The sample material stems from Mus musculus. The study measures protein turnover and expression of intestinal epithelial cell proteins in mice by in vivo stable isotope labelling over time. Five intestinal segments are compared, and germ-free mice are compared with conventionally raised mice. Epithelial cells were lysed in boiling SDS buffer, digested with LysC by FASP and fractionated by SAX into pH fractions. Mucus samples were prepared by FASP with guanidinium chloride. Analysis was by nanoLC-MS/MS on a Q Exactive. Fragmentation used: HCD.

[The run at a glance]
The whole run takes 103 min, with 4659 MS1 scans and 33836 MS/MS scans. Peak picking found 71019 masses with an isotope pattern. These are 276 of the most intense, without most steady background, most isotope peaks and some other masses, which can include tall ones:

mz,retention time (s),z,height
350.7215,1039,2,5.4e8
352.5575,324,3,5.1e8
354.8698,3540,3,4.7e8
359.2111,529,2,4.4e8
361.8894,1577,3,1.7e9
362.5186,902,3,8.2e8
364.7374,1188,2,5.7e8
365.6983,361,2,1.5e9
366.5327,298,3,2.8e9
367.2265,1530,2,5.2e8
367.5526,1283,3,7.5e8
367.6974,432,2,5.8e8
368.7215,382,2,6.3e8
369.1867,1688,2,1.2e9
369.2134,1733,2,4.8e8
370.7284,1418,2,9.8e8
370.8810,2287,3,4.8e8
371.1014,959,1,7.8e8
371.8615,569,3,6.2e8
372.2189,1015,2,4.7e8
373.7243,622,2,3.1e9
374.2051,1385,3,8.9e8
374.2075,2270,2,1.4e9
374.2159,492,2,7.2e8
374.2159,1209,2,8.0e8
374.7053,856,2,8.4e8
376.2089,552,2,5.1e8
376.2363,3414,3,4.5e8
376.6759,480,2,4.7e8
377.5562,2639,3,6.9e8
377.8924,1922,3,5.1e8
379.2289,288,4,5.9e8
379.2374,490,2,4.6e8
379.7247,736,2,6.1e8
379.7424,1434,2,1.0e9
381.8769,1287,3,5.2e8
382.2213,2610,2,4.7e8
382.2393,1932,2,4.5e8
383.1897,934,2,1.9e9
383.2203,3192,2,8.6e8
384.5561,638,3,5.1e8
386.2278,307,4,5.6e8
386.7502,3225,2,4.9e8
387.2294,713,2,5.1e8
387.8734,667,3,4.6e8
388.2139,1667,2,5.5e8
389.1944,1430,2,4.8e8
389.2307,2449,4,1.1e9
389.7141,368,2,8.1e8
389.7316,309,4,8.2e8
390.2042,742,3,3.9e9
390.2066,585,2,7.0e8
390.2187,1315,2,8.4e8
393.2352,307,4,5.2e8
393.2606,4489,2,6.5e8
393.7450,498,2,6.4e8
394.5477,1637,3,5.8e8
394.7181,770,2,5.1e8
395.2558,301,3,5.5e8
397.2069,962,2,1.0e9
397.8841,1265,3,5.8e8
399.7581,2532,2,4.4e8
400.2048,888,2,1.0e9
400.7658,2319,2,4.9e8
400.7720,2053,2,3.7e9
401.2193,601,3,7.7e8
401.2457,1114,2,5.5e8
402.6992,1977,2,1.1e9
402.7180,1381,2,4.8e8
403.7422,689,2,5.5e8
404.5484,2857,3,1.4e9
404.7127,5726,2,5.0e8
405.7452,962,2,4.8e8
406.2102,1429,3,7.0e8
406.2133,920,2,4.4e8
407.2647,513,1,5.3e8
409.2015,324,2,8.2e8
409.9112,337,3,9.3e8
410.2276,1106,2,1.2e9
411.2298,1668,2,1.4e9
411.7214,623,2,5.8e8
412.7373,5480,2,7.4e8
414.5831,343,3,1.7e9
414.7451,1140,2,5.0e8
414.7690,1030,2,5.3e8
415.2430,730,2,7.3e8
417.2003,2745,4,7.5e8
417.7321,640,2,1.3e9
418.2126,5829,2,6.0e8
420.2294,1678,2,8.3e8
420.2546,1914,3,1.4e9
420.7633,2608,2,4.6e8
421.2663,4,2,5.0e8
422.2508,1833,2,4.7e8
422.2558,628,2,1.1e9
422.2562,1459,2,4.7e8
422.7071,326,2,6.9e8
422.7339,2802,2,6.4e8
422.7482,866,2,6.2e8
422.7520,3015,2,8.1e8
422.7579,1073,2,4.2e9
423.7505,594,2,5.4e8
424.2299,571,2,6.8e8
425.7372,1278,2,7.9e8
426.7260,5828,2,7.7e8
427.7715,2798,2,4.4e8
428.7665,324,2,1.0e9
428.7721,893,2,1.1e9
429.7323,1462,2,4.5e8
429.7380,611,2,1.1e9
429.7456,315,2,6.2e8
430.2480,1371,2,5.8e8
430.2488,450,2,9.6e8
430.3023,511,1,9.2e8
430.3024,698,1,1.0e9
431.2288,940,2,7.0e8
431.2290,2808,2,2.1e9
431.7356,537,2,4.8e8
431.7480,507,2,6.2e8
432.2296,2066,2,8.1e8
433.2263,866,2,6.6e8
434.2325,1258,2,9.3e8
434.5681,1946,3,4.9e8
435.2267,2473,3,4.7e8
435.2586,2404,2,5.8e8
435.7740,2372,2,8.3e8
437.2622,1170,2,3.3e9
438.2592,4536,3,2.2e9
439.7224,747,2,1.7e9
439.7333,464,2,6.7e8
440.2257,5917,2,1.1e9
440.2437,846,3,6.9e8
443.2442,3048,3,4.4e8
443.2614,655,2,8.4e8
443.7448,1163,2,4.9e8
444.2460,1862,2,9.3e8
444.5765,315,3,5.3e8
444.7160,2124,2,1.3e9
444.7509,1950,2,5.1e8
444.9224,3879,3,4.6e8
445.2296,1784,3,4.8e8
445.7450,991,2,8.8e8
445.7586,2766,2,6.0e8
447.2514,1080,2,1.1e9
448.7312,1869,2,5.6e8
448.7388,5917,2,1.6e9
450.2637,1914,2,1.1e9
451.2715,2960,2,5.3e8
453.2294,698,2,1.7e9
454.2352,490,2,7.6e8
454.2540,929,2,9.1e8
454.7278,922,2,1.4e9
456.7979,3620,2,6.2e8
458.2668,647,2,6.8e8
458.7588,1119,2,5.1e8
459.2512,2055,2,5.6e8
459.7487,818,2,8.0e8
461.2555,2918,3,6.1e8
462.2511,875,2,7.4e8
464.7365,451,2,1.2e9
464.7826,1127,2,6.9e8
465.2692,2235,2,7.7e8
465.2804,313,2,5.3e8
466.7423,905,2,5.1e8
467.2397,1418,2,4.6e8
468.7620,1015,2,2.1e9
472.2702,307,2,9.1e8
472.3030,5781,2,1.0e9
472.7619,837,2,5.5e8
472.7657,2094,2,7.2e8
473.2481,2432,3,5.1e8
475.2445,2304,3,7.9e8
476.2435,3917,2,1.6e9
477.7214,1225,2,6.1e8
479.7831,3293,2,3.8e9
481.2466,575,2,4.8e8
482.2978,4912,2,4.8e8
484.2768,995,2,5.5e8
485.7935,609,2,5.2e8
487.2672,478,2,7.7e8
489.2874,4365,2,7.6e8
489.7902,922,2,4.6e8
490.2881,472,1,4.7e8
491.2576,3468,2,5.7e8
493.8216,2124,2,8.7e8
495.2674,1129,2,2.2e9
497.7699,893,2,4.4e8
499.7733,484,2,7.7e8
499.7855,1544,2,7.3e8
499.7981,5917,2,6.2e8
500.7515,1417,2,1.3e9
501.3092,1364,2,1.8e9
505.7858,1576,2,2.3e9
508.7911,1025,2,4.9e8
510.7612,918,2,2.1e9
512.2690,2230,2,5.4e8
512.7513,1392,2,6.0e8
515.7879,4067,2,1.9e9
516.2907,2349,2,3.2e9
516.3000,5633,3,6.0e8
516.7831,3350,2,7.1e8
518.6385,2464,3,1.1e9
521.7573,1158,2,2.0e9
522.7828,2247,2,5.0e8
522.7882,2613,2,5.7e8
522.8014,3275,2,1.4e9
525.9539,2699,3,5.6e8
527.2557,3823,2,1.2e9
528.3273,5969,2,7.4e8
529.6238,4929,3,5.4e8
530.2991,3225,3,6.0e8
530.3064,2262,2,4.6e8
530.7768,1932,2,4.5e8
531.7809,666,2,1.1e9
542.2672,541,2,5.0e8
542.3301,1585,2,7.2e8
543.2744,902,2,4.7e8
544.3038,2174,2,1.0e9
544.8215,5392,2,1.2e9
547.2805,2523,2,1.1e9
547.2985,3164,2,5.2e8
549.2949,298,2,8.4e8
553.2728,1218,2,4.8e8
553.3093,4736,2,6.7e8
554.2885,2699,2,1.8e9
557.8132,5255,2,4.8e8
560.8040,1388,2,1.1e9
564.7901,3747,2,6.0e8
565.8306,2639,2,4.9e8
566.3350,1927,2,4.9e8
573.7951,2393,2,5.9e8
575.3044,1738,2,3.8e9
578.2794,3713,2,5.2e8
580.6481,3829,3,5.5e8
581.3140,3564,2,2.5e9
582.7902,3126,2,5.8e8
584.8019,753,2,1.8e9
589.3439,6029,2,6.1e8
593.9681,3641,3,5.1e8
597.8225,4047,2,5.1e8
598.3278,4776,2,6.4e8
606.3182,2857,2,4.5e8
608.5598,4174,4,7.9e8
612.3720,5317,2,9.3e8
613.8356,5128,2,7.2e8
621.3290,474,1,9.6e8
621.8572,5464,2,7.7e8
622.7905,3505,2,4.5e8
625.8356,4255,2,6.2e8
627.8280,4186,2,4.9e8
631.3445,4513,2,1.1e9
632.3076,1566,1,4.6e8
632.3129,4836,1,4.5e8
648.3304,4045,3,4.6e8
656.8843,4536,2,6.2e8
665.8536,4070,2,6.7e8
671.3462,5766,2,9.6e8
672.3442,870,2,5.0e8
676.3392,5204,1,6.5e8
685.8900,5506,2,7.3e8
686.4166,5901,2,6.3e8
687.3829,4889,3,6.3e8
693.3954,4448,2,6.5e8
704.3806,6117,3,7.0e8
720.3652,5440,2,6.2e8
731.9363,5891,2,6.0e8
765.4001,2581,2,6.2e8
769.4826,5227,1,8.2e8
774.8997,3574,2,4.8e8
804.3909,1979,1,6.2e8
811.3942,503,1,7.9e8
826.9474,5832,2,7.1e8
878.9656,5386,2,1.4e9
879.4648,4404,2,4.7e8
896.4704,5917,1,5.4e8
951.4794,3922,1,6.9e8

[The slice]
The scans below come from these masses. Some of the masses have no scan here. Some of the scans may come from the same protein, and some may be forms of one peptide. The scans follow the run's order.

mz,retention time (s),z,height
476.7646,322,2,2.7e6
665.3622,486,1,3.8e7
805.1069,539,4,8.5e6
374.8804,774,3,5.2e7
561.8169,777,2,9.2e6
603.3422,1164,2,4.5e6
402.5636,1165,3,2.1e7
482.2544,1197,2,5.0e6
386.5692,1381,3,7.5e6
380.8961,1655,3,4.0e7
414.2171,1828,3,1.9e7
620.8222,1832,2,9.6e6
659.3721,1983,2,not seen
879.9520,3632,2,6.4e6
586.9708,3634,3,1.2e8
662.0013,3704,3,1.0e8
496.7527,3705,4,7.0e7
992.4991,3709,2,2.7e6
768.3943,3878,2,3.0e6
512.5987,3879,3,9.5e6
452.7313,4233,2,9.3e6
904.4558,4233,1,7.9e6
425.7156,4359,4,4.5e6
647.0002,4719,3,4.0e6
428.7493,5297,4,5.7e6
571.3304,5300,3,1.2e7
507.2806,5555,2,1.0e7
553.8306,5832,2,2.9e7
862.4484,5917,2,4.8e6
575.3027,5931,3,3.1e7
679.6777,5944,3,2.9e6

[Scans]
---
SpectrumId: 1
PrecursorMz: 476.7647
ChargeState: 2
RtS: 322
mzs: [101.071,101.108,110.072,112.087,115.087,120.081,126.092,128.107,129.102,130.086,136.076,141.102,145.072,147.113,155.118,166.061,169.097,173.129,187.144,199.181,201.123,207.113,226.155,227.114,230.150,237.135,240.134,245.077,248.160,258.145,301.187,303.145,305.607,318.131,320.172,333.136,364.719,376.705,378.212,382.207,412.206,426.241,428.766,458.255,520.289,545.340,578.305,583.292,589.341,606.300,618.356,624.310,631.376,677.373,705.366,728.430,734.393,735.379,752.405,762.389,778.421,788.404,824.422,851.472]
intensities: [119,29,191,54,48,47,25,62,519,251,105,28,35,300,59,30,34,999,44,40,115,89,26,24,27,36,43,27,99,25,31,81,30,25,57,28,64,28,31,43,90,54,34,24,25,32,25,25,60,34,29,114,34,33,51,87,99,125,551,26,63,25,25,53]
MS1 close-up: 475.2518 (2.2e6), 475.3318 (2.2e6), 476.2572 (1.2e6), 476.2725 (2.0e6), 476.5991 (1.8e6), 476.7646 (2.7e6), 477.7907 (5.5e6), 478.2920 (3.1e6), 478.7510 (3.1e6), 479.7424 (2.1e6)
Ions assigned: y1 = 147.11, y2 = 248.16, y5 = 589.34, y6 = 752.41, y6++ = 376.71, y7 = 851.47, y7++ = 426.24, b2 = 201.12, b4 = 520.29, b6 = 705.37, y1-H2O = 129.10, y1-NH3 = 130.09, y2-H2O = 230.15, y6-H2O = 734.39, y6-NH3 = 735.38, b7-H2O = 788.40, a2 = 173.13, a6 = 677.37, internal YR = 320.17, imm. Q = 101.07, imm. K = 101.11, imm. R-NH3 = 112.09, imm. Y = 136.08
What it could be: {"TVYRQGTK": "99%"}

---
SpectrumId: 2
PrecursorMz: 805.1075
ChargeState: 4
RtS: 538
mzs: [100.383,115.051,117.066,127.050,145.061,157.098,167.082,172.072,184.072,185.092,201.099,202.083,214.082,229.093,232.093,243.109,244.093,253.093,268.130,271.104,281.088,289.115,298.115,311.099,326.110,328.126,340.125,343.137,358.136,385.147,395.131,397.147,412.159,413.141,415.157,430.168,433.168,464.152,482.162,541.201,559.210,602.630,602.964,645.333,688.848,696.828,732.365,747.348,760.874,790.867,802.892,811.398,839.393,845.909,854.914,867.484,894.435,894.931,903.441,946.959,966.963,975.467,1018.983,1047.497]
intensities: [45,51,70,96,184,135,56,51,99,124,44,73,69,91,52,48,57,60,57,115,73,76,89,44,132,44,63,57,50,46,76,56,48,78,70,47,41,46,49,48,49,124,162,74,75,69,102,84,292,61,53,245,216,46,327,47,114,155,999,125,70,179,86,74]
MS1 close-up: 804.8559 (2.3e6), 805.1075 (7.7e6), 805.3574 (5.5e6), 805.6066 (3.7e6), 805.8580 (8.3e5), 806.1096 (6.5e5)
Ions assigned: y13++ = 645.33, y14++ = 688.85, y15++ = 732.37, y16++ = 760.87, y17++ = 811.40, y18++ = 854.91, y19++ = 903.44, y19+++ = 602.63, y20++ = 946.96, y21++ = 975.47, y22++ = 1018.98, y23++ = 1047.50, b2 = 115.05, b3 = 172.07, b4 = 229.09, b5 = 343.14, b6 = 430.17, y8-NH3 = 867.48, y17-NH3++ = 802.89, y18-H2O++ = 845.91, y19-H2O++ = 894.44, y19-NH3++ = 894.93, y21-NH3++ = 966.96, b5-NH3 = 326.11, b6-H2O = 412.16, b6-NH3 = 413.14, a4 = 201.10, internal SG-CO = 117.07, internal SG-H2O = 127.05, internal SG = 145.06, internal SP-CO = 157.10, internal SP-H2O = 167.08, internal NS-H2O = 184.07, internal SP = 185.09, internal NS = 202.08, internal SSG-H2O = 214.08, internal SSG = 232.09, internal NSS-H2O = 271.10, internal NSS = 289.12, y19+++ M+1 = 602.96
What it could be: {"GGGGNSSSSGSGSGSGSGSPSTGSSGSSSSPGARREAK as its M+1 isotope": "90%"}

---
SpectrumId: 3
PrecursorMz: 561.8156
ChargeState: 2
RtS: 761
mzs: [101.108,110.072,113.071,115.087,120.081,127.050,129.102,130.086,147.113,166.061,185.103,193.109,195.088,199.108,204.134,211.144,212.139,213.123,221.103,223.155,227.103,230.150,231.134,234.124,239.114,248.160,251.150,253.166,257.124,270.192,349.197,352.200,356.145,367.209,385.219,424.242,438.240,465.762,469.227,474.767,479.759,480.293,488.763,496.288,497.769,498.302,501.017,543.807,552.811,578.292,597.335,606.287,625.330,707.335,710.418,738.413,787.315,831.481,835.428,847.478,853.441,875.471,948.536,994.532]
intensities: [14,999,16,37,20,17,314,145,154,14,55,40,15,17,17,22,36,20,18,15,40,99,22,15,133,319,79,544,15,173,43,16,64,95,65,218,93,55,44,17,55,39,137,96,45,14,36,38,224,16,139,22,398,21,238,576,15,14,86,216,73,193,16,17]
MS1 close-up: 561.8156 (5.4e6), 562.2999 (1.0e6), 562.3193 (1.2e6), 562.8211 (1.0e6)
Ions assigned: y1 = 147.11, y2 = 248.16, y3 = 385.22, y4 = 498.30, y7 = 853.44, b2 = 270.19, b4 = 496.29, b5 = 625.33, b6 = 738.41, b7 = 875.47, b7++ = 438.24, b8++ = 488.76, y1-H2O = 129.10, y1-NH3 = 130.09, y2-H2O = 230.15, y2-NH3 = 231.13, y3-H2O = 367.21, y4-H2O = 480.29, y7-H2O = 835.43, b2-NH3 = 253.17, b8-H2O++ = 479.76, a5 = 597.34, a6 = 710.42, a7 = 847.48, p-H2O++ = 552.81, internal PE-CO = 199.11, internal HT-H2O = 221.10, internal LH-CO = 223.16, internal PE = 227.10, internal HT = 239.11, internal LH = 251.15, internal LHT = 352.20, internal PEE = 356.15, internal PEEL = 469.23, internal PEELH = 606.29, internal PEELHT = 707.34, imm. K = 101.11, imm. H = 110.07
What it could be: {"IRPEELHTK": "99%"}

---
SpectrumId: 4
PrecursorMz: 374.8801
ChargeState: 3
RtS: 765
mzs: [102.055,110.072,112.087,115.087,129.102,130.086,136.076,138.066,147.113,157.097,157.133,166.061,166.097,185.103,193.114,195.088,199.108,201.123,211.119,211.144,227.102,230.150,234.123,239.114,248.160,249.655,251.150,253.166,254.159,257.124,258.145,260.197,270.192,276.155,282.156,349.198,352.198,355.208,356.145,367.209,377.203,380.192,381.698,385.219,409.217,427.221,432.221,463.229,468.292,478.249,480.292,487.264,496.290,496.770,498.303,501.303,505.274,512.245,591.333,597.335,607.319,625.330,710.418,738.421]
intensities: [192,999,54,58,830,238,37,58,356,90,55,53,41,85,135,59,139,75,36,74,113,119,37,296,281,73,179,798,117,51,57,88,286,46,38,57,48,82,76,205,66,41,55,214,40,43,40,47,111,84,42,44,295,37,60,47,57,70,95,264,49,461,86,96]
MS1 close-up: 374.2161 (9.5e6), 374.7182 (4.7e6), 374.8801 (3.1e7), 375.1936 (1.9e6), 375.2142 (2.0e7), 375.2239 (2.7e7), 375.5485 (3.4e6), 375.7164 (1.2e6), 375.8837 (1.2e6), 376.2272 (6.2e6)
The same neutral mass as scan 3, at another charge and at about the same time. The peaks in common include that scan's b2, b4, b5, y1, y2, y3 and y4.
Ions assigned: y1 = 147.11, y2 = 248.16, y3 = 385.22, y3++ = 193.11, y4 = 498.30, y4++ = 249.66, y7++ = 427.22, y8++ = 505.27, b2 = 270.19, b4 = 496.29, b5 = 625.33, y1-H2O = 129.10, y1-NH3 = 130.09, y2-H2O = 230.15, y3-H2O = 367.21, y4-H2O = 480.29, b2-NH3 = 253.17, b5-H2O = 607.32, a4 = 468.29, a5 = 597.34, internal PE-CO = 199.11, internal HT-CO = 211.12, internal PE = 227.10, internal HT = 239.11, internal LH = 251.15, internal RP = 254.16, internal LHT = 352.20, internal PEE = 356.15, internal ELH = 380.19, internal RPEE = 512.25, imm. E = 102.06, imm. H = 110.07, imm. R-NH3 = 112.09
What it could be: {"IRPEELHTK": "99%"}

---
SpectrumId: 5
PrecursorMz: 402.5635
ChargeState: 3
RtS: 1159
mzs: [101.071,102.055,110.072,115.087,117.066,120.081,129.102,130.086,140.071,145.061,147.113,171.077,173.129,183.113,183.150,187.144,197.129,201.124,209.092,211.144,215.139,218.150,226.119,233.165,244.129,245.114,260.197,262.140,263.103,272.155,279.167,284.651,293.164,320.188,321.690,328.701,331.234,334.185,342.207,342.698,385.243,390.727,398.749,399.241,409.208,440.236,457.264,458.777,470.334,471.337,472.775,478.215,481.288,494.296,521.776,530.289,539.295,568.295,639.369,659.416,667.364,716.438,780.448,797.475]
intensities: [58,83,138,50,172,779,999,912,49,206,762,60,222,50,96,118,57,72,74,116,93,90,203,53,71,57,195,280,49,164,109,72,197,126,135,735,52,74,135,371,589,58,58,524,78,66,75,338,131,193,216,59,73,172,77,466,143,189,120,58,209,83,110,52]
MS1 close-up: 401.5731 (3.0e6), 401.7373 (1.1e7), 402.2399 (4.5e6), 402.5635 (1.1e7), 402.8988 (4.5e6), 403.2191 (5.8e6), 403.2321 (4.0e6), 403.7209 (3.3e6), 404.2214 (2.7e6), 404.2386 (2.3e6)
Ions assigned: y1 = 147.11, y2 = 262.14, y3 = 409.21, b4 = 457.26, b5++ = 293.16, b6++ = 342.70, b7 = 797.48, b7++ = 399.24, b8++ = 472.78, b9++ = 530.29, y1-H2O = 129.10, y1-NH3 = 130.09, y2-H2O = 244.13, y2-NH3 = 245.11, b4-NH3 = 440.24, b5-NH3 = 568.30, b5-NH3++ = 284.65, b6-NH3 = 667.36, b6-NH3++ = 334.19, b7-NH3 = 780.45, b7-NH3++ = 390.73, b9-NH3++ = 521.78, internal FD = 263.10, imm. Q = 101.07, imm. F = 120.08
What it could be: {"RSRGQVLFDK": "99%"}

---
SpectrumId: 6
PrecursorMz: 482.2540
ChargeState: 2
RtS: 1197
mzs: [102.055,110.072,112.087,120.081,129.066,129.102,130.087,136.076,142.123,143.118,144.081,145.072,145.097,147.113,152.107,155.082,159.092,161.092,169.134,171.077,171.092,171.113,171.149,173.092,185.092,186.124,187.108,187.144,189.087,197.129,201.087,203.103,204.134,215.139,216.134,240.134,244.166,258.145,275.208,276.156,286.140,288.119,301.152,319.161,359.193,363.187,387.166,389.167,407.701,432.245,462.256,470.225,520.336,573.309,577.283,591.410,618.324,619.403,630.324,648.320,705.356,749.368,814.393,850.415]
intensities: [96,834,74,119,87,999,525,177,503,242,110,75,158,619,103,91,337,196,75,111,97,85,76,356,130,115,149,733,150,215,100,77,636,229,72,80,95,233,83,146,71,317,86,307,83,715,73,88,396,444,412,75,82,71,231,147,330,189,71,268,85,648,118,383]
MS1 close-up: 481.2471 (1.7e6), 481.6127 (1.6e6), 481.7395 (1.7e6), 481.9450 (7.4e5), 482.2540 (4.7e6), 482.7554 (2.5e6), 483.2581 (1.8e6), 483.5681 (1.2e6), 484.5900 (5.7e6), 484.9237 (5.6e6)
Ions assigned: y1 = 147.11, y2 = 276.16, y3 = 363.19, y4 = 462.26, y5 = 577.28, y6 = 648.32, y7 = 749.37, y8 = 850.42, b2 = 215.14, y1-H2O = 129.10, y1-NH3 = 130.09, y2-H2O = 258.15, b2-H2O = 197.13, a2 = 187.14, internal ADV = 286.14, internal TAD = 288.12, internal TTAD = 389.17, imm. E = 102.06
What it could be: {"ITTADVSEK": "99%"}

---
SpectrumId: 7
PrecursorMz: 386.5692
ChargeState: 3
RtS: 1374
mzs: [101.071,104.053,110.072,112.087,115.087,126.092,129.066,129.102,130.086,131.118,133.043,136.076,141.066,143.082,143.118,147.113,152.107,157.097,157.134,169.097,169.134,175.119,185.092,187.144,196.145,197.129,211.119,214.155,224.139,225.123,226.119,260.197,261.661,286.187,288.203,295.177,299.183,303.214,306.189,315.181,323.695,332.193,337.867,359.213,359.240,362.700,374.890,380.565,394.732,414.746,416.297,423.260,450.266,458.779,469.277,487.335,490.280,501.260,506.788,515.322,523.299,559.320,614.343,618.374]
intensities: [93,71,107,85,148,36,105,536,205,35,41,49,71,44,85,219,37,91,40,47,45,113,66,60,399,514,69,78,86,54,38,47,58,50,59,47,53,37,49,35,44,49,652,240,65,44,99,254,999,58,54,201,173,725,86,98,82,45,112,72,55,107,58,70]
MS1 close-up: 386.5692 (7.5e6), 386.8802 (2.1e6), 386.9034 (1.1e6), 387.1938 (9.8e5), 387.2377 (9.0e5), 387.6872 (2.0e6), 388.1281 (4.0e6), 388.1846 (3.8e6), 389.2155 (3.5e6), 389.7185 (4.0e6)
Ions assigned: y1 = 147.11, y2 = 303.21, y3 = 416.30, y4 = 487.34, y5 = 618.37, y7++ = 423.26, y8++ = 458.78, y8+++ = 306.19, y9++ = 515.32, y1-H2O = 129.10, y1-NH3 = 130.09, y2-NH3 = 286.19, y7-NH3++ = 414.75, y8-NH3++ = 450.27, b2-H2O = 224.14, b2-NH3 = 225.12, b3-H2O = 295.18, b5-NH3 = 523.30, b5-H2O++ = 261.66, b7-H2O++ = 362.70, a1 = 101.07, a2 = 214.16, p-H2O+++ = 380.57, internal AAR = 299.18, imm. M = 104.05, imm. R-NH3 = 112.09
What it could be: {"QLAARMAIRK": "99%"}

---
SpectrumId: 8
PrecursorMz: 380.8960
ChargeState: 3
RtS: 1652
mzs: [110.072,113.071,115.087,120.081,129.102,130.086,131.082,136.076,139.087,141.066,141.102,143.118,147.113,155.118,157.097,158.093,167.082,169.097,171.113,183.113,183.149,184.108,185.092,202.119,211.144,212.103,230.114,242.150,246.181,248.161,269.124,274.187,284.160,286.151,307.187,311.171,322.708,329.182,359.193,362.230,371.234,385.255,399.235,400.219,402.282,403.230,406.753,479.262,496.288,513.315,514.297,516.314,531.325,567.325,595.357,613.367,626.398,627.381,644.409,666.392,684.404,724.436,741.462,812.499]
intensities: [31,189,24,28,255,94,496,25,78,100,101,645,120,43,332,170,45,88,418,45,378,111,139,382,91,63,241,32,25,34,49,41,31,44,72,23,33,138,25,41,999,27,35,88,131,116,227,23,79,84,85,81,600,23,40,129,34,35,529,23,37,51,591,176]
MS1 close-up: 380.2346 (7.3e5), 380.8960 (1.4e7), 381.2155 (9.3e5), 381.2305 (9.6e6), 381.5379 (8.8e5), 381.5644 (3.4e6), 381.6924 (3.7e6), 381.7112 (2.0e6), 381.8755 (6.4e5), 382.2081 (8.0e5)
Ions assigned: y1 = 147.11, y2 = 246.18, y3 = 402.28, y4 = 531.33, y5 = 644.41, y5++ = 322.71, y6 = 741.46, y6++ = 371.23, y7 = 812.50, y7++ = 406.75, b2 = 230.11, b3 = 329.18, b4 = 400.22, y1-H2O = 129.10, y1-NH3 = 130.09, y3-NH3 = 385.26, y4-H2O = 513.32, y4-NH3 = 514.30, y5-H2O = 626.40, y5-NH3 = 627.38, y6-NH3 = 724.44, y6-H2O++ = 362.23, b2-H2O = 212.10, b3-H2O = 311.17, b5-H2O = 479.26, a1 = 131.08, a2 = 202.12, internal AP-CO = 141.10, internal AV-CO = 143.12, internal AP = 169.10, internal AV = 171.11, internal PI-CO = 183.15, internal PI = 211.14, internal AVA = 242.15, internal ER = 286.15, internal IER = 399.24, internal PIER = 496.29, internal PIERV = 595.36
What it could be: {"(cam)-TAVAPIERVK": "75%"}

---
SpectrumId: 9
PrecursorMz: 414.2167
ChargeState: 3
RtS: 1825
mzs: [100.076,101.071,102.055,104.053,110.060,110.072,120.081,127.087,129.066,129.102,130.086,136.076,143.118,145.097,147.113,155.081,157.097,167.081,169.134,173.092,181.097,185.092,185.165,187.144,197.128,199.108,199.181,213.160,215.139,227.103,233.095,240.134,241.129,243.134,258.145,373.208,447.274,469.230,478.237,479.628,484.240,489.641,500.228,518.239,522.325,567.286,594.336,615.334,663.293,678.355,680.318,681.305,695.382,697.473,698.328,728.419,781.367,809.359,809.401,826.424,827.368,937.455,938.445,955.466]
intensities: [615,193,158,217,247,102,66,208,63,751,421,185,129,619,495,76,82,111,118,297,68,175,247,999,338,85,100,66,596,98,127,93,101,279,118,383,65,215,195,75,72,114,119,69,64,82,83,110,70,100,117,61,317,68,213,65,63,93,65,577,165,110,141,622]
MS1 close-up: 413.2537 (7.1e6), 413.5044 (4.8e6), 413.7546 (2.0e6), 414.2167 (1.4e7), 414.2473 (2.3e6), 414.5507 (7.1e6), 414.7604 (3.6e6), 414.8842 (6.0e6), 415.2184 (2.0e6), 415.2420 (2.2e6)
Ions assigned: y1 = 147.11, y4 = 594.34, y5 = 695.38, y6 = 826.42, y7 = 955.47, y7++ = 478.24, b2 = 173.09, y1-H2O = 129.10, y1-NH3 = 130.09, y2-NH3 = 258.15, y5-NH3 = 678.36, y6-NH3 = 809.40, y7-H2O = 937.46, y7-NH3 = 938.45, y7-H2O++ = 469.23, b2-H2O = 155.08, a2 = 145.10, internal EMTR = 518.24, imm. Q = 101.07, imm. E = 102.06, imm. M = 104.05, imm. Y = 136.08
What it could be: {"ATIEMTRYQK": "99%"}

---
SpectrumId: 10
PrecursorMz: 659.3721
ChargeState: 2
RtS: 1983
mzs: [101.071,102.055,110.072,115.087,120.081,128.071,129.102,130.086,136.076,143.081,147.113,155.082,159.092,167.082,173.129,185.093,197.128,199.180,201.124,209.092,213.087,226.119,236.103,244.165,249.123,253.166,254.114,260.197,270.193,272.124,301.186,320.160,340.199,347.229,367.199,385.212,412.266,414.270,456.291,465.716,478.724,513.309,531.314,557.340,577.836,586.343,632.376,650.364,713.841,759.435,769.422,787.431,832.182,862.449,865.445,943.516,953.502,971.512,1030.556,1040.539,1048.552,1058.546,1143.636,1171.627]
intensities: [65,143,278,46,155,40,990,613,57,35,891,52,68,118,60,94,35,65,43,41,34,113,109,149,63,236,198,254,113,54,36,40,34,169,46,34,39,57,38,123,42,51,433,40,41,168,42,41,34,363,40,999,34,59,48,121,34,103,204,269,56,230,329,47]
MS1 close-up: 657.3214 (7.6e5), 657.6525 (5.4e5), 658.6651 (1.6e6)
Ions assigned: y1 = 147.11, y2 = 260.20, y3 = 347.23, y5 = 531.31, y8 = 862.45, y10 = 1048.55, b2 = 270.19, b4 = 456.29, b5 = 557.34, b7 = 787.43, b9 = 971.51, b10 = 1058.55, b11 = 1171.63, y1-H2O = 129.10, y1-NH3 = 130.09, y9-H2O = 943.52, b2-NH3 = 253.17, b3-NH3 = 340.20, b7-H2O = 769.42, b7-H2O++ = 385.21, b9-H2O = 953.50, b10-H2O = 1040.54, a7 = 759.44, a10 = 1030.56, a11 = 1143.64, p-H2O++ = 650.36, internal PS-H2O = 167.08, internal VT-CO = 173.13, internal PS = 185.09, internal VT = 201.12, internal PSS-H2O = 254.11, internal PSS = 272.12, imm. E = 102.06
What it could be: {"LRSVTTEPSSLK": "99%"}

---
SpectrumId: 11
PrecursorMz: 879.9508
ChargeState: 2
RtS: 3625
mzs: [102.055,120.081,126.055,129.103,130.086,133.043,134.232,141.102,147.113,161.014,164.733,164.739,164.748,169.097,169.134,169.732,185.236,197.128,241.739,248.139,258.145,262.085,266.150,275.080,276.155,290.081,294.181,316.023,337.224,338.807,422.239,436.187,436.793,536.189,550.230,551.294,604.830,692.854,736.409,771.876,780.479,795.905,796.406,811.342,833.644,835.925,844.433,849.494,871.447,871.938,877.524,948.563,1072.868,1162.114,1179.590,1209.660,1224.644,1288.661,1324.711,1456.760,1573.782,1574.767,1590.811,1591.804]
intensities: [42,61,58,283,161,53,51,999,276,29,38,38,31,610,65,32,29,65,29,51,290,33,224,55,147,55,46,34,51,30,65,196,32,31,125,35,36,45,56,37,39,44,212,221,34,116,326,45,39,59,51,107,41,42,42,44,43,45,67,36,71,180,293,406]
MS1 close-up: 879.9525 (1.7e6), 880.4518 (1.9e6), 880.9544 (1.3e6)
Ions assigned: y1 = 147.11, y2 = 276.16, y3 = 436.19, y4 = 550.23, y7 = 811.34, y10 = 1179.59, y14 = 1590.81, y14++ = 795.91, y15++ = 844.43, b2 = 169.10, b3 = 266.15, b7 = 736.41, b8 = 849.49, b9 = 948.56, y1-H2O = 129.10, y1-NH3 = 130.09, y2-H2O = 258.15, y14-NH3 = 1573.78, y15-NH3++ = 835.93, b3-H2O = 248.14, a2 = 141.10, internal PV-CO = 169.13, internal PV = 197.13, internal C(cam)E-CO = 262.09, internal NC(cam) = 275.08, internal C(cam)E = 290.08, internal PPV = 294.18, internal PPVQ = 422.24, imm. E = 102.06, imm. F = 120.08, imm. C(cam) = 133.04, y14 M+1 = 1591.80
What it could be: {"APPVQSRIVGGFNC(cam)EK": "99%"}

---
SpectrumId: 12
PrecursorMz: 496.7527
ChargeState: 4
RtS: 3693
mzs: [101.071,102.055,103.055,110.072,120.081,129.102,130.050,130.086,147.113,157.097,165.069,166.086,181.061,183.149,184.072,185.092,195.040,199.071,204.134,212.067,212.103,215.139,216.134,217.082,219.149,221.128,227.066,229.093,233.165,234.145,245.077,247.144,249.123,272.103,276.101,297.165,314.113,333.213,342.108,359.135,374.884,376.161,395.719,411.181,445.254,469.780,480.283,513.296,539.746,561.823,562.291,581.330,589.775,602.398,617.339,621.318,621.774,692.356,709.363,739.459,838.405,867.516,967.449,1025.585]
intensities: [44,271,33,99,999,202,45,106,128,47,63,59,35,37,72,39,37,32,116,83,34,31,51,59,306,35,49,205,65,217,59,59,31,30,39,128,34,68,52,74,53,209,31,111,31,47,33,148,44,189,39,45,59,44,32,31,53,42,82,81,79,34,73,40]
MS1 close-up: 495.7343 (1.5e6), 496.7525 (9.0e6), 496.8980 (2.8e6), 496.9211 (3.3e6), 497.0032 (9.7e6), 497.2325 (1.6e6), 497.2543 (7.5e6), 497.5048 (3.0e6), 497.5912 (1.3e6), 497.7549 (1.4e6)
Ions assigned: y1 = 147.11, y2 = 234.15, y3 = 333.21, y5 = 602.40, y6 = 739.46, y7 = 867.52, y8++ = 469.78, y9 = 1025.59, y9++ = 513.30, y10++ = 561.82, y10+++ = 374.88, b2 = 229.09, b3 = 376.16, y1-H2O = 129.10, y1-NH3 = 130.09, y2-H2O = 216.13, y4-NH3++ = 215.14, y11-H2O++ = 617.34, b2-NH3 = 212.07, b3-NH3 = 359.14, internal PS-CO = 157.10, internal PS = 185.09, internal ED-CO = 217.08, internal ED-H2O = 227.07, internal ED = 245.08, imm. Q = 101.07, imm. E = 102.06, imm. H = 110.07, imm. F = 120.08
What it could be: {"NNFLEDEPSAQHRLVSK": "99%"}
Apparently also in the isolation window: C(cam)LHPLASETFVSK (3+), giving b3 = 411.18, y4 = 480.28, y5 = 581.33, b5 = 621.32, b6 = 692.36

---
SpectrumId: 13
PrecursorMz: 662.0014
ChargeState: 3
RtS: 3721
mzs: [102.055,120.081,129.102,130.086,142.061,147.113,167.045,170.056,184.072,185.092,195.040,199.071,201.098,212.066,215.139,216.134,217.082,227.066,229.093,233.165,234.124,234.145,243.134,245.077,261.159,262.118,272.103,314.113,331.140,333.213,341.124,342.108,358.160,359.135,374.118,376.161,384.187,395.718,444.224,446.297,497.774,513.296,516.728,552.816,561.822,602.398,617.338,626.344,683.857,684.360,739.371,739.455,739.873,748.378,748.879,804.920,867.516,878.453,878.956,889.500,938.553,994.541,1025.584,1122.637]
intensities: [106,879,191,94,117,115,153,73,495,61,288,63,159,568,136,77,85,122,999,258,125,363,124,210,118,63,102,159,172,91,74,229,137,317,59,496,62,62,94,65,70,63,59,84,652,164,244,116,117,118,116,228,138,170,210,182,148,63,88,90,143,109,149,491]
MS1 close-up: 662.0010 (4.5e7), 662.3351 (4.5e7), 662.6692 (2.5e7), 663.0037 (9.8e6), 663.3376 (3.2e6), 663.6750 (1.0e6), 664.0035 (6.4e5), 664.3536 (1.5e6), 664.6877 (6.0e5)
The same neutral mass as scan 12, at another charge and at about the same time. The peaks in common include scan 12's y2, y3, y5, y6, y7, y9, y9++ and y10++.
Ions assigned: y1 = 147.11, y2 = 234.15, y3 = 333.21, y4 = 446.30, y5 = 602.40, y6 = 739.46, y7 = 867.52, y8 = 938.55, y9 = 1025.58, y9++ = 513.30, y10 = 1122.64, y10++ = 561.82, y11++ = 626.34, y12++ = 683.86, y13++ = 748.38, y14++ = 804.92, y15++ = 878.45, b2 = 229.09, b3 = 376.16, y1-H2O = 129.10, y1-NH3 = 130.09, y2-H2O = 216.13, y4-NH3++ = 215.14, y10-H2O++ = 552.82, y11-H2O++ = 617.34, y13-H2O++ = 739.37, b2-NH3 = 212.07, b3-NH3 = 359.14, a2 = 201.10, internal PS = 185.09, internal ED-CO = 217.08, internal ED-H2O = 227.07, internal FL-CO = 233.17, internal NF-CO = 234.12, internal LE = 243.13, internal ED = 245.08, internal FL = 261.16, internal NF = 262.12, internal LED = 358.16, internal EDE = 374.12, internal PSAQ = 384.19, imm. E = 102.06, imm. F = 120.08, y12++ M+1 = 684.36, y13-H2O++ M+1 = 739.87, y13++ M+1 = 748.88, y15++ M+1 = 878.96
What it could be: {"NNFLEDEPSAQHRLVSK": "99%"}

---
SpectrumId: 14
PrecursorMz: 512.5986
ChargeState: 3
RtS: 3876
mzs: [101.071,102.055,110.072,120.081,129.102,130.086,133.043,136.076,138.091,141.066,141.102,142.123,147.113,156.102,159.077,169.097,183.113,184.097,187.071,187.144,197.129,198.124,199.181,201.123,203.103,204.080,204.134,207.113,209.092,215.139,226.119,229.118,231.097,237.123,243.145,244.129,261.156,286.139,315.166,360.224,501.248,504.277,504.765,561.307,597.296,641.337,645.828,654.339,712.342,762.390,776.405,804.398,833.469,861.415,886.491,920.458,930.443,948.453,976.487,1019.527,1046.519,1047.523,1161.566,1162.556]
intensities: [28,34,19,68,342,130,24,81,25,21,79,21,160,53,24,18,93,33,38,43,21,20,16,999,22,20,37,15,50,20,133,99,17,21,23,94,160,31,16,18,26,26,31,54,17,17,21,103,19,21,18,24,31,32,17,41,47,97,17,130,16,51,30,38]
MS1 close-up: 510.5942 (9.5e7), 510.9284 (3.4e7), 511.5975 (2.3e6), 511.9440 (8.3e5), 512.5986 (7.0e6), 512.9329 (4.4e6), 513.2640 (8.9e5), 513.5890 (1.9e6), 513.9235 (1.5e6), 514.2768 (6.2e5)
Ions assigned: y1 = 147.11, y2 = 261.16, y3 = 360.22, y5 = 504.28, y10++ = 504.77, y11++ = 561.31, y13++ = 654.34, b2 = 229.12, b3 = 286.14, y1-H2O = 129.10, y1-NH3 = 130.09, y2-H2O = 243.15, y2-NH3 = 244.13, y13-NH3++ = 645.83, a2 = 201.12, internal GE-CO = 159.08, internal GE = 187.07, imm. E = 102.06, imm. Y = 136.08
What it could be: {"DLGEIGRGAYGSVNK": "99%"}

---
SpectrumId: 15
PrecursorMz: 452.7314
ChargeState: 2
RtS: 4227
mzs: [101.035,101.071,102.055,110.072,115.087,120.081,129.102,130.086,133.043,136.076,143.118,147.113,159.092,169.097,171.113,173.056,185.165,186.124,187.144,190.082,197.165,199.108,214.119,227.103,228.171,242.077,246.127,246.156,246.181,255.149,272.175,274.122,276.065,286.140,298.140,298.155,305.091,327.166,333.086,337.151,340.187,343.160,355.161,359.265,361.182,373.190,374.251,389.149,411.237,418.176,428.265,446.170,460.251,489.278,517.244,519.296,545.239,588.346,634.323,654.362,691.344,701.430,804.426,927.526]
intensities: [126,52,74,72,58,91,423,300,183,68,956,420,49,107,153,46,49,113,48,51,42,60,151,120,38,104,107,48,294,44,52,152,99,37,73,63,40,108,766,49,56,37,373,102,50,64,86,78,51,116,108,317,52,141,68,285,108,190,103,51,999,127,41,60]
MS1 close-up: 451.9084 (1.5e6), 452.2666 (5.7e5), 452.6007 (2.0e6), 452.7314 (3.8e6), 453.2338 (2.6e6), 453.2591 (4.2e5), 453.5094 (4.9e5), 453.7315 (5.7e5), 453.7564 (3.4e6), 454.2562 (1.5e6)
Ions assigned: y1 = 147.11, y2 = 246.18, y3 = 359.27, y4 = 519.30, y5 = 634.32, y6 = 691.34, y7 = 804.43, b1 = 101.04, b2 = 214.12, y1-H2O = 129.10, y1-NH3 = 130.09, y2-H2O = 228.17, a2 = 186.12, internal LGD = 286.14, internal GDC(cam) = 333.09, internal C(cam)LV = 373.19, internal DC(cam)L = 389.15, internal LGDC(cam) = 446.17, imm. C(cam) = 133.04
What it could be: {"(carb)-GLGDC(cam)LVK": "85%"}

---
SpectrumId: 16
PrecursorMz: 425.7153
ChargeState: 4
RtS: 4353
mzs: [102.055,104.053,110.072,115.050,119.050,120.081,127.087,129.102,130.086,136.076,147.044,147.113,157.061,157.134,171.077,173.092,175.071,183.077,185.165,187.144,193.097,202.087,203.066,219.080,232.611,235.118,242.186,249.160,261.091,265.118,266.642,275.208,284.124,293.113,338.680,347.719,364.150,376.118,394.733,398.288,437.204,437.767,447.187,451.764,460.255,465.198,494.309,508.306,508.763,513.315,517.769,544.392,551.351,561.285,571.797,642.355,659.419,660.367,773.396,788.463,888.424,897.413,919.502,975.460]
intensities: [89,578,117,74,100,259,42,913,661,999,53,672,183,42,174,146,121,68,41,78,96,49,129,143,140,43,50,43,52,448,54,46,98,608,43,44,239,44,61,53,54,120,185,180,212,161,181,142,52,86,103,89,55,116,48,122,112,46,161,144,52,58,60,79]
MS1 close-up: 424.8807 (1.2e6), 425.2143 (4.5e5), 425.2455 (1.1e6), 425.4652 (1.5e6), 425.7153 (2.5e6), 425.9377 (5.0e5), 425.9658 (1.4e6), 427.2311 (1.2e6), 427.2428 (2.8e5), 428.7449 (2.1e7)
Ions assigned: none made
What it could be: unidentified

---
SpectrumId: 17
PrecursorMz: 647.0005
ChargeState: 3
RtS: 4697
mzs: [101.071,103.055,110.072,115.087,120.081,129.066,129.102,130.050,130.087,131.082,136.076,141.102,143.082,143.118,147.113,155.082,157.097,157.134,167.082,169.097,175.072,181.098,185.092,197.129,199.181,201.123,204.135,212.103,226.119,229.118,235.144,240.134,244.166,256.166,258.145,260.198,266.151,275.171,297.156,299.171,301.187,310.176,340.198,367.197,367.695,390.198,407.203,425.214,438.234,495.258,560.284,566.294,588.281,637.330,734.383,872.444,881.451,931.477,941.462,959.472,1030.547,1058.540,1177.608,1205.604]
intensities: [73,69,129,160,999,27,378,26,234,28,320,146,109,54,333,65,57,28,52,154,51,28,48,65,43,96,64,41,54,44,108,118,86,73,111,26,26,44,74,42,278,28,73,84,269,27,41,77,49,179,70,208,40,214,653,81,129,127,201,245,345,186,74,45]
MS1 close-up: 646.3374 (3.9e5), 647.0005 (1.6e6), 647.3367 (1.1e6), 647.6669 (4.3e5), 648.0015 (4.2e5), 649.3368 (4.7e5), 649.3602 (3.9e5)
Ions assigned: y1 = 147.11, y2 = 310.18, y3 = 367.20, y4 = 438.23, y5 = 495.26, y6 = 566.29, y7 = 637.33, y8 = 734.38, y8++ = 367.70, y9 = 881.45, b2 = 143.08, b3 = 256.17, b9 = 872.44, b10 = 959.47, b11 = 1058.54, b12 = 1205.60, y1-H2O = 129.10, y1-NH3 = 130.09, b10-H2O = 941.46, a2 = 115.09, a10 = 931.48, a11 = 1030.55, a12 = 1177.61, internal AG-CO = 101.07, internal AG = 129.07, internal PA-CO = 141.10, internal PA = 169.10, internal LS = 201.12, internal PAA = 240.13, internal PAAG = 297.16, internal PAAGAG = 425.21, imm. F = 120.08, imm. Y = 136.08
What it could be: {"AALSRVC(cam)GGSVFPAAGAGYK": "99%"}

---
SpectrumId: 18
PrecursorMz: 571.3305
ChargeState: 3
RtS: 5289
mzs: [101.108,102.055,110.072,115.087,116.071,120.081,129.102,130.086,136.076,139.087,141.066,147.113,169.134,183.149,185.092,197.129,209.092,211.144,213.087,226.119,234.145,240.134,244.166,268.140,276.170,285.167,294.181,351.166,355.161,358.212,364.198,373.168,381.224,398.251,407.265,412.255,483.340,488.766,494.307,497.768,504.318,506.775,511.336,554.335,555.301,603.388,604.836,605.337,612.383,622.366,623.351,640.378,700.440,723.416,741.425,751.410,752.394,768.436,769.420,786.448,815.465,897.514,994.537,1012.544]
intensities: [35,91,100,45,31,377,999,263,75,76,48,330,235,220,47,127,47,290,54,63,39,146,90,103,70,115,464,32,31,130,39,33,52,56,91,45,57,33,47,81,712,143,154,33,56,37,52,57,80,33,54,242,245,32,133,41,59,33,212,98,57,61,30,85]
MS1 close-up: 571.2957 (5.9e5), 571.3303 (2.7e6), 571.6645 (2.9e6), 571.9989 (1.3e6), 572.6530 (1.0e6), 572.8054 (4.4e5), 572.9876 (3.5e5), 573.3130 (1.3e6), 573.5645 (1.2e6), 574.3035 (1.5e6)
Ions assigned: y1 = 147.11, y2 = 294.18, y3 = 407.27, y4 = 504.32, y5 = 603.39, y6 = 700.44, y7 = 815.47, b2 = 285.17, b3 = 398.25, b4 = 511.34, b5 = 640.38, b6 = 769.42, b7 = 897.51, b8 = 1012.54, b8++ = 506.78, b9++ = 555.30, b10++ = 604.84, y1-H2O = 129.10, y1-NH3 = 130.09, y2-H2O = 276.17, b2-NH3 = 268.14, b3-NH3 = 381.22, b4-NH3 = 494.31, b5-H2O = 622.37, b5-NH3 = 623.35, b6-H2O = 751.41, b6-NH3 = 752.39, b8-H2O = 994.54, b8-H2O++ = 497.77, a4 = 483.34, a5 = 612.38, a6 = 741.43, internal PV-CO = 169.13, internal PL-CO = 183.15, internal DP-CO = 185.09, internal PV = 197.13, internal PL = 211.14, internal DP = 213.09, internal PLF = 358.21, internal PVPLF = 554.34, imm. K = 101.11, imm. E = 102.06, imm. F = 120.08, b10++ M+1 = 605.34
What it could be: {"QRLLEEKDPVPLFK": "99%"}

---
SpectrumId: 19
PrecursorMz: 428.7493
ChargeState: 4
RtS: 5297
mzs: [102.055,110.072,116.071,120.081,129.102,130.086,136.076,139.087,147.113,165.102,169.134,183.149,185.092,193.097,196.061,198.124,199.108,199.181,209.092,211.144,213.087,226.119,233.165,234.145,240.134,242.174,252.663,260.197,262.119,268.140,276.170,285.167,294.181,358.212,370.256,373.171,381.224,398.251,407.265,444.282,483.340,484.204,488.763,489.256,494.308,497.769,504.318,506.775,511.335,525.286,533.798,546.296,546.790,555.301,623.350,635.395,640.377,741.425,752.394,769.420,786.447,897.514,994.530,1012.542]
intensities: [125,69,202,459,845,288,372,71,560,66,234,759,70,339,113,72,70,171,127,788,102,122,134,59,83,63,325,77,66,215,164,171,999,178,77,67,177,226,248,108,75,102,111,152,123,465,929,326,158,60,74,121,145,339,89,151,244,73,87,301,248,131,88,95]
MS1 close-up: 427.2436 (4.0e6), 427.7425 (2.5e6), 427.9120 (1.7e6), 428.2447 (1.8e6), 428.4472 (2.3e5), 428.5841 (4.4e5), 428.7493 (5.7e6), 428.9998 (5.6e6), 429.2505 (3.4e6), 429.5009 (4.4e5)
The same neutral mass as scan 18, in a different charge state and at about the same time. The peaks in common include scan 18's b7, b8, b8++, b9++, y1, y2, y3 and y4.
Ions assigned: y1 = 147.11, y2 = 294.18, y3 = 407.27, y4 = 504.32, y4++ = 252.66, b2 = 285.17, b3 = 398.25, b4 = 511.34, b5 = 640.38, b6 = 769.42, b7 = 897.51, b8 = 1012.54, b8++ = 506.78, b9++ = 555.30, y1-H2O = 129.10, y1-NH3 = 130.09, y2-H2O = 276.17, b2-NH3 = 268.14, b3-NH3 = 381.22, b4-NH3 = 494.31, b5-NH3 = 623.35, b6-NH3 = 752.39, b8-H2O = 994.53, b8-H2O++ = 497.77, b9-H2O++ = 546.30, b9-NH3++ = 546.79, a3 = 370.26, a4 = 483.34, a6 = 741.43, internal PL-CO = 183.15, internal DP-CO = 185.09, internal PL = 211.14, internal DP = 213.09, internal PLF = 358.21, internal EKD = 373.17, imm. E = 102.06, imm. F = 120.08
What it could be: {"QRLLEEKDPVPLFK": "99%"}

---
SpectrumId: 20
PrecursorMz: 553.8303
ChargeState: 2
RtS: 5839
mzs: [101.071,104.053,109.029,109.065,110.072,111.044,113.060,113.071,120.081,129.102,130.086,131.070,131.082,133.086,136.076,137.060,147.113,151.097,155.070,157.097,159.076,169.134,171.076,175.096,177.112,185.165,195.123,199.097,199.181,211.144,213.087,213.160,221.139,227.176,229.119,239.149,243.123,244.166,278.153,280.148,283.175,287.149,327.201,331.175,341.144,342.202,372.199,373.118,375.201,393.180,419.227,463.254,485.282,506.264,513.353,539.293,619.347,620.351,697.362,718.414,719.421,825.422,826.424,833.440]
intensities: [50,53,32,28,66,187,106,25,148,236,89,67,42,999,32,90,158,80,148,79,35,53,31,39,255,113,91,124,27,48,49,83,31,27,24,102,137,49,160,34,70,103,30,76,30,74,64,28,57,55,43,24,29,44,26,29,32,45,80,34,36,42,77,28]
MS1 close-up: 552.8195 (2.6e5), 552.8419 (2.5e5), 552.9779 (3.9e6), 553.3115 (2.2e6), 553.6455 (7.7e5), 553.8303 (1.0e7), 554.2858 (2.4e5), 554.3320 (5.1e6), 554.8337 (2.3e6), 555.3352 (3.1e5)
Ions assigned: none made
What it could be: no confident match
Several fragments fit a peptide of similar m/z: GTGRIPDQLVILDMK (3+), giving y1 = 147.11, b2 = 159.08, y2 = 278.15, b4 = 372.20, y3 = 393.18, b5 = 485.28, y4 = 506.26, y5 = 619.35, b7 = 697.36, y6 = 718.41, b8 = 825.42

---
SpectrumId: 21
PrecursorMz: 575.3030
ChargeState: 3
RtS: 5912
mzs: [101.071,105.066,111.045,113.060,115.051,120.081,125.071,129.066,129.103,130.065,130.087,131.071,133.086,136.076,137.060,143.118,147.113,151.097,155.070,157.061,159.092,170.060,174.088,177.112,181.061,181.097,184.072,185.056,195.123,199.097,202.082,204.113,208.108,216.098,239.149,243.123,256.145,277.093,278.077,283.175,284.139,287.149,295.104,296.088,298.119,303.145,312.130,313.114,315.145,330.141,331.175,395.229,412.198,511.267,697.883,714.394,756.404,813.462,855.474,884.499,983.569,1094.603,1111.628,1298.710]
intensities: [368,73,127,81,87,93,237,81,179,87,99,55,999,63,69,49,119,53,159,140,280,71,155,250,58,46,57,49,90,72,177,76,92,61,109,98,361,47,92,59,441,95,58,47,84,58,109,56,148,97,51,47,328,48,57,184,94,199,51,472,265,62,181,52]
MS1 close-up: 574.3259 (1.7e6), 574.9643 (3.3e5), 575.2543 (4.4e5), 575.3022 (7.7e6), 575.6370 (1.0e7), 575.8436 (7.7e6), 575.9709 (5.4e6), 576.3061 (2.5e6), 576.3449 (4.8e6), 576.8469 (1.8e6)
Ions assigned: y1 = 147.11, y3 = 395.23, y5 = 714.39, y6 = 813.46, y7 = 884.50, y8 = 983.57, y9 = 1111.63, y11++ = 697.88, b2 = 202.08, b3 = 330.14, y1-H2O = 129.10, y1-NH3 = 130.09, y9-NH3 = 1094.60, b2-H2O = 184.07, b2-NH3 = 185.06, b3-H2O = 312.13, b3-NH3 = 313.11, a2 = 174.09, internal QPW = 412.20, internal PWQV = 511.27, imm. Q = 101.07, imm. F = 120.08, imm. Y = 136.08, imm. W = 159.09
What it could be: {"NSQPWQVAVYRFTK": "99%"}

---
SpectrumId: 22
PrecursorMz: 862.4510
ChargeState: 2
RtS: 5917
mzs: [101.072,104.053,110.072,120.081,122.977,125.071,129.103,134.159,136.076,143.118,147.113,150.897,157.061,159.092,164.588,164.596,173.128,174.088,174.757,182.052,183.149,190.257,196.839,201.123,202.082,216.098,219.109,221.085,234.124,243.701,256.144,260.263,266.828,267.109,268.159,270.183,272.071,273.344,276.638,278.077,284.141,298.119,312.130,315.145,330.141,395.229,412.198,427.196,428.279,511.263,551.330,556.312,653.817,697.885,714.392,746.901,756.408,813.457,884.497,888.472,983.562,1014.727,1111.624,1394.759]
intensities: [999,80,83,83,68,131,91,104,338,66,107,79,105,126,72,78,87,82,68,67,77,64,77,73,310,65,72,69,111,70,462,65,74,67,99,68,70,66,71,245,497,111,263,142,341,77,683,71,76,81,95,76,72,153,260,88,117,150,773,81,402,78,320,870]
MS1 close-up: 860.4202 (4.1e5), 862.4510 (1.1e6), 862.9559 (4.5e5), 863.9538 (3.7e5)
Same neutral mass as scan 21, in a different charge state and at about the same time. Recurring here: that scan's y1, y3, y5, y6, y7, y8, y9 and y11++.
Ions assigned: y1 = 147.11, y3 = 395.23, y4 = 551.33, y5 = 714.39, y6 = 813.46, y7 = 884.50, y8 = 983.56, y9 = 1111.62, y9++ = 556.31, y11 = 1394.76, y11++ = 697.89, b2 = 202.08, b3 = 330.14, b4 = 427.20, y1-H2O = 129.10, b3-H2O = 312.13, a2 = 174.09, internal SQ = 216.10, internal PW-CO = 256.14, internal VAV = 270.18, internal PW = 284.14, internal WQ = 315.15, internal QPW = 412.20, internal PWQV = 511.26, imm. Q = 101.07, imm. F = 120.08, imm. Y = 136.08, imm. W = 159.09
What it could be: {"NSQPWQVAVYRFTK": "99%"}

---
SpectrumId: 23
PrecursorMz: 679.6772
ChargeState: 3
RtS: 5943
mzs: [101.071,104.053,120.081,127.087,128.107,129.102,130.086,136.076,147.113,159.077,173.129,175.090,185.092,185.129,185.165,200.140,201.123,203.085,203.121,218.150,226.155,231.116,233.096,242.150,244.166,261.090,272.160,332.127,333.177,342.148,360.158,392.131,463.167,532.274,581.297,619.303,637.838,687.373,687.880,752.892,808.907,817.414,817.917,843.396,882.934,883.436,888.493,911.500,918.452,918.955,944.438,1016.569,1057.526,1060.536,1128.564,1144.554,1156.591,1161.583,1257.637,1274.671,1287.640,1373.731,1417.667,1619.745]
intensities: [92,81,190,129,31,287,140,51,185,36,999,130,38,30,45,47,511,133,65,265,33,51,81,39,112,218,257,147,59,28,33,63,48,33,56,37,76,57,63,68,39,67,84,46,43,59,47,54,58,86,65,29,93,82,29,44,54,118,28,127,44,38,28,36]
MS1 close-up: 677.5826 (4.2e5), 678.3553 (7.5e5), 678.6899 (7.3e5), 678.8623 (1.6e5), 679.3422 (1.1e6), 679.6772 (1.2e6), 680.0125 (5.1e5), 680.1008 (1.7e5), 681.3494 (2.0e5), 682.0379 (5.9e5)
Ions assigned: y1 = 147.11, y2 = 218.15, y16++ = 918.96, b2 = 201.12, b10 = 1161.58, b10++ = 581.30, b11 = 1274.67, b11++ = 637.84, b14 = 1619.75, y1-H2O = 129.10, y1-NH3 = 130.09, y2-H2O = 200.14, b10-NH3 = 1144.55, b11-NH3 = 1257.64, a2 = 173.13, internal LA = 185.13, internal SLA = 272.16, imm. F = 120.08, imm. Y = 136.08
What it could be: {"SLRGYHRSFGLDDDSLAK": "90%"}

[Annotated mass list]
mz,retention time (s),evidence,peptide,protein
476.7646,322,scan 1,TVYRQGTK,Prune1
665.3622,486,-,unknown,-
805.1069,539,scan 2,GGGGNSSSSGSGSGSGSGSPSTGSSGSSSSPGARREAK as its M+1 isotope,Asph
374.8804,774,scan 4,IRPEELHTK,B3galt5
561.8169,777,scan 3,IRPEELHTK,B3galt5
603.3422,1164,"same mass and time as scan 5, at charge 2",RSRGQVLFDK,Epb41l3
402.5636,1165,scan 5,RSRGQVLFDK,Epb41l3
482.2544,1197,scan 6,ITTADVSEK,Nfxl1
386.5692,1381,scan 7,QLAARMAIRK,B3galt5
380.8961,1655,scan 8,(cam)-TAVAPIERVK (uncertain),"Slc25a5 (or a close relative), if the peptide is right"
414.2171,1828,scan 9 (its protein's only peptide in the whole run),ATIEMTRYQK,Oxa1l (rests on one peptide)
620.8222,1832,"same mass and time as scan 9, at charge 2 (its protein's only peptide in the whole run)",ATIEMTRYQK,Oxa1l (rests on one peptide)
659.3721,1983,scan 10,LRSVTTEPSSLK,Zc3h14
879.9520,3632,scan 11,APPVQSRIVGGFNC(cam)EK,Klk1 (or a close relative)
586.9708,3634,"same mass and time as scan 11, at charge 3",APPVQSRIVGGFNC(cam)EK,Klk1 (or a close relative)
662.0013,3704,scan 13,NNFLEDEPSAQHRLVSK,Klk1
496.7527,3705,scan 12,NNFLEDEPSAQHRLVSK,Klk1
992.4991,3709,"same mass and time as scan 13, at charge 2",NNFLEDEPSAQHRLVSK,Klk1
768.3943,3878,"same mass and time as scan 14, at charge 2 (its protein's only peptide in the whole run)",DLGEIGRGAYGSVNK,Map2k4 (rests on one peptide)
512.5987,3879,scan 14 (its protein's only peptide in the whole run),DLGEIGRGAYGSVNK,Map2k4 (rests on one peptide)
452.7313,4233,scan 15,(carb)-GLGDC(cam)LVK,Slc25a5
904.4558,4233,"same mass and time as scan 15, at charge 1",(carb)-GLGDC(cam)LVK,Slc25a5
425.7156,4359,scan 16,unknown,-
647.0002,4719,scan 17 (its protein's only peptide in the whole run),AALSRVC(cam)GGSVFPAAGAGYK,Inpp1 (rests on one peptide)
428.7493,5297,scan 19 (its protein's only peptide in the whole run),QRLLEEKDPVPLFK,Mrpl28 (rests on one peptide)
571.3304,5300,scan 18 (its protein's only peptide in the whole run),QRLLEEKDPVPLFK,Mrpl28 (rests on one peptide)
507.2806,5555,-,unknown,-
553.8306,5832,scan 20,unknown,-
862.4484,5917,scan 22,NSQPWQVAVYRFTK,Klk1 (or a close relative)
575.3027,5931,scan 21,NSQPWQVAVYRFTK,Klk1 (or a close relative)
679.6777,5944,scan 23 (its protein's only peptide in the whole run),SLRGYHRSFGLDDDSLAK,Irgc (rests on one peptide)

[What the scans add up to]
- Scans 3, 4 and 7: 2 peptides of Beta-1,3-galactosyltransferase 5 (B3galt5, Q9JI67). These scans cover residues 67-76 and 253-261 of its 308 residues.
- Scans 11, 12, 13, 21 and 22: 3 peptides of Kallikrein-1 (Klk1, P15947). These scans cover residues 18-47 and 78-94 of its 261 residues. 2 of the peptides could also come from a close relative.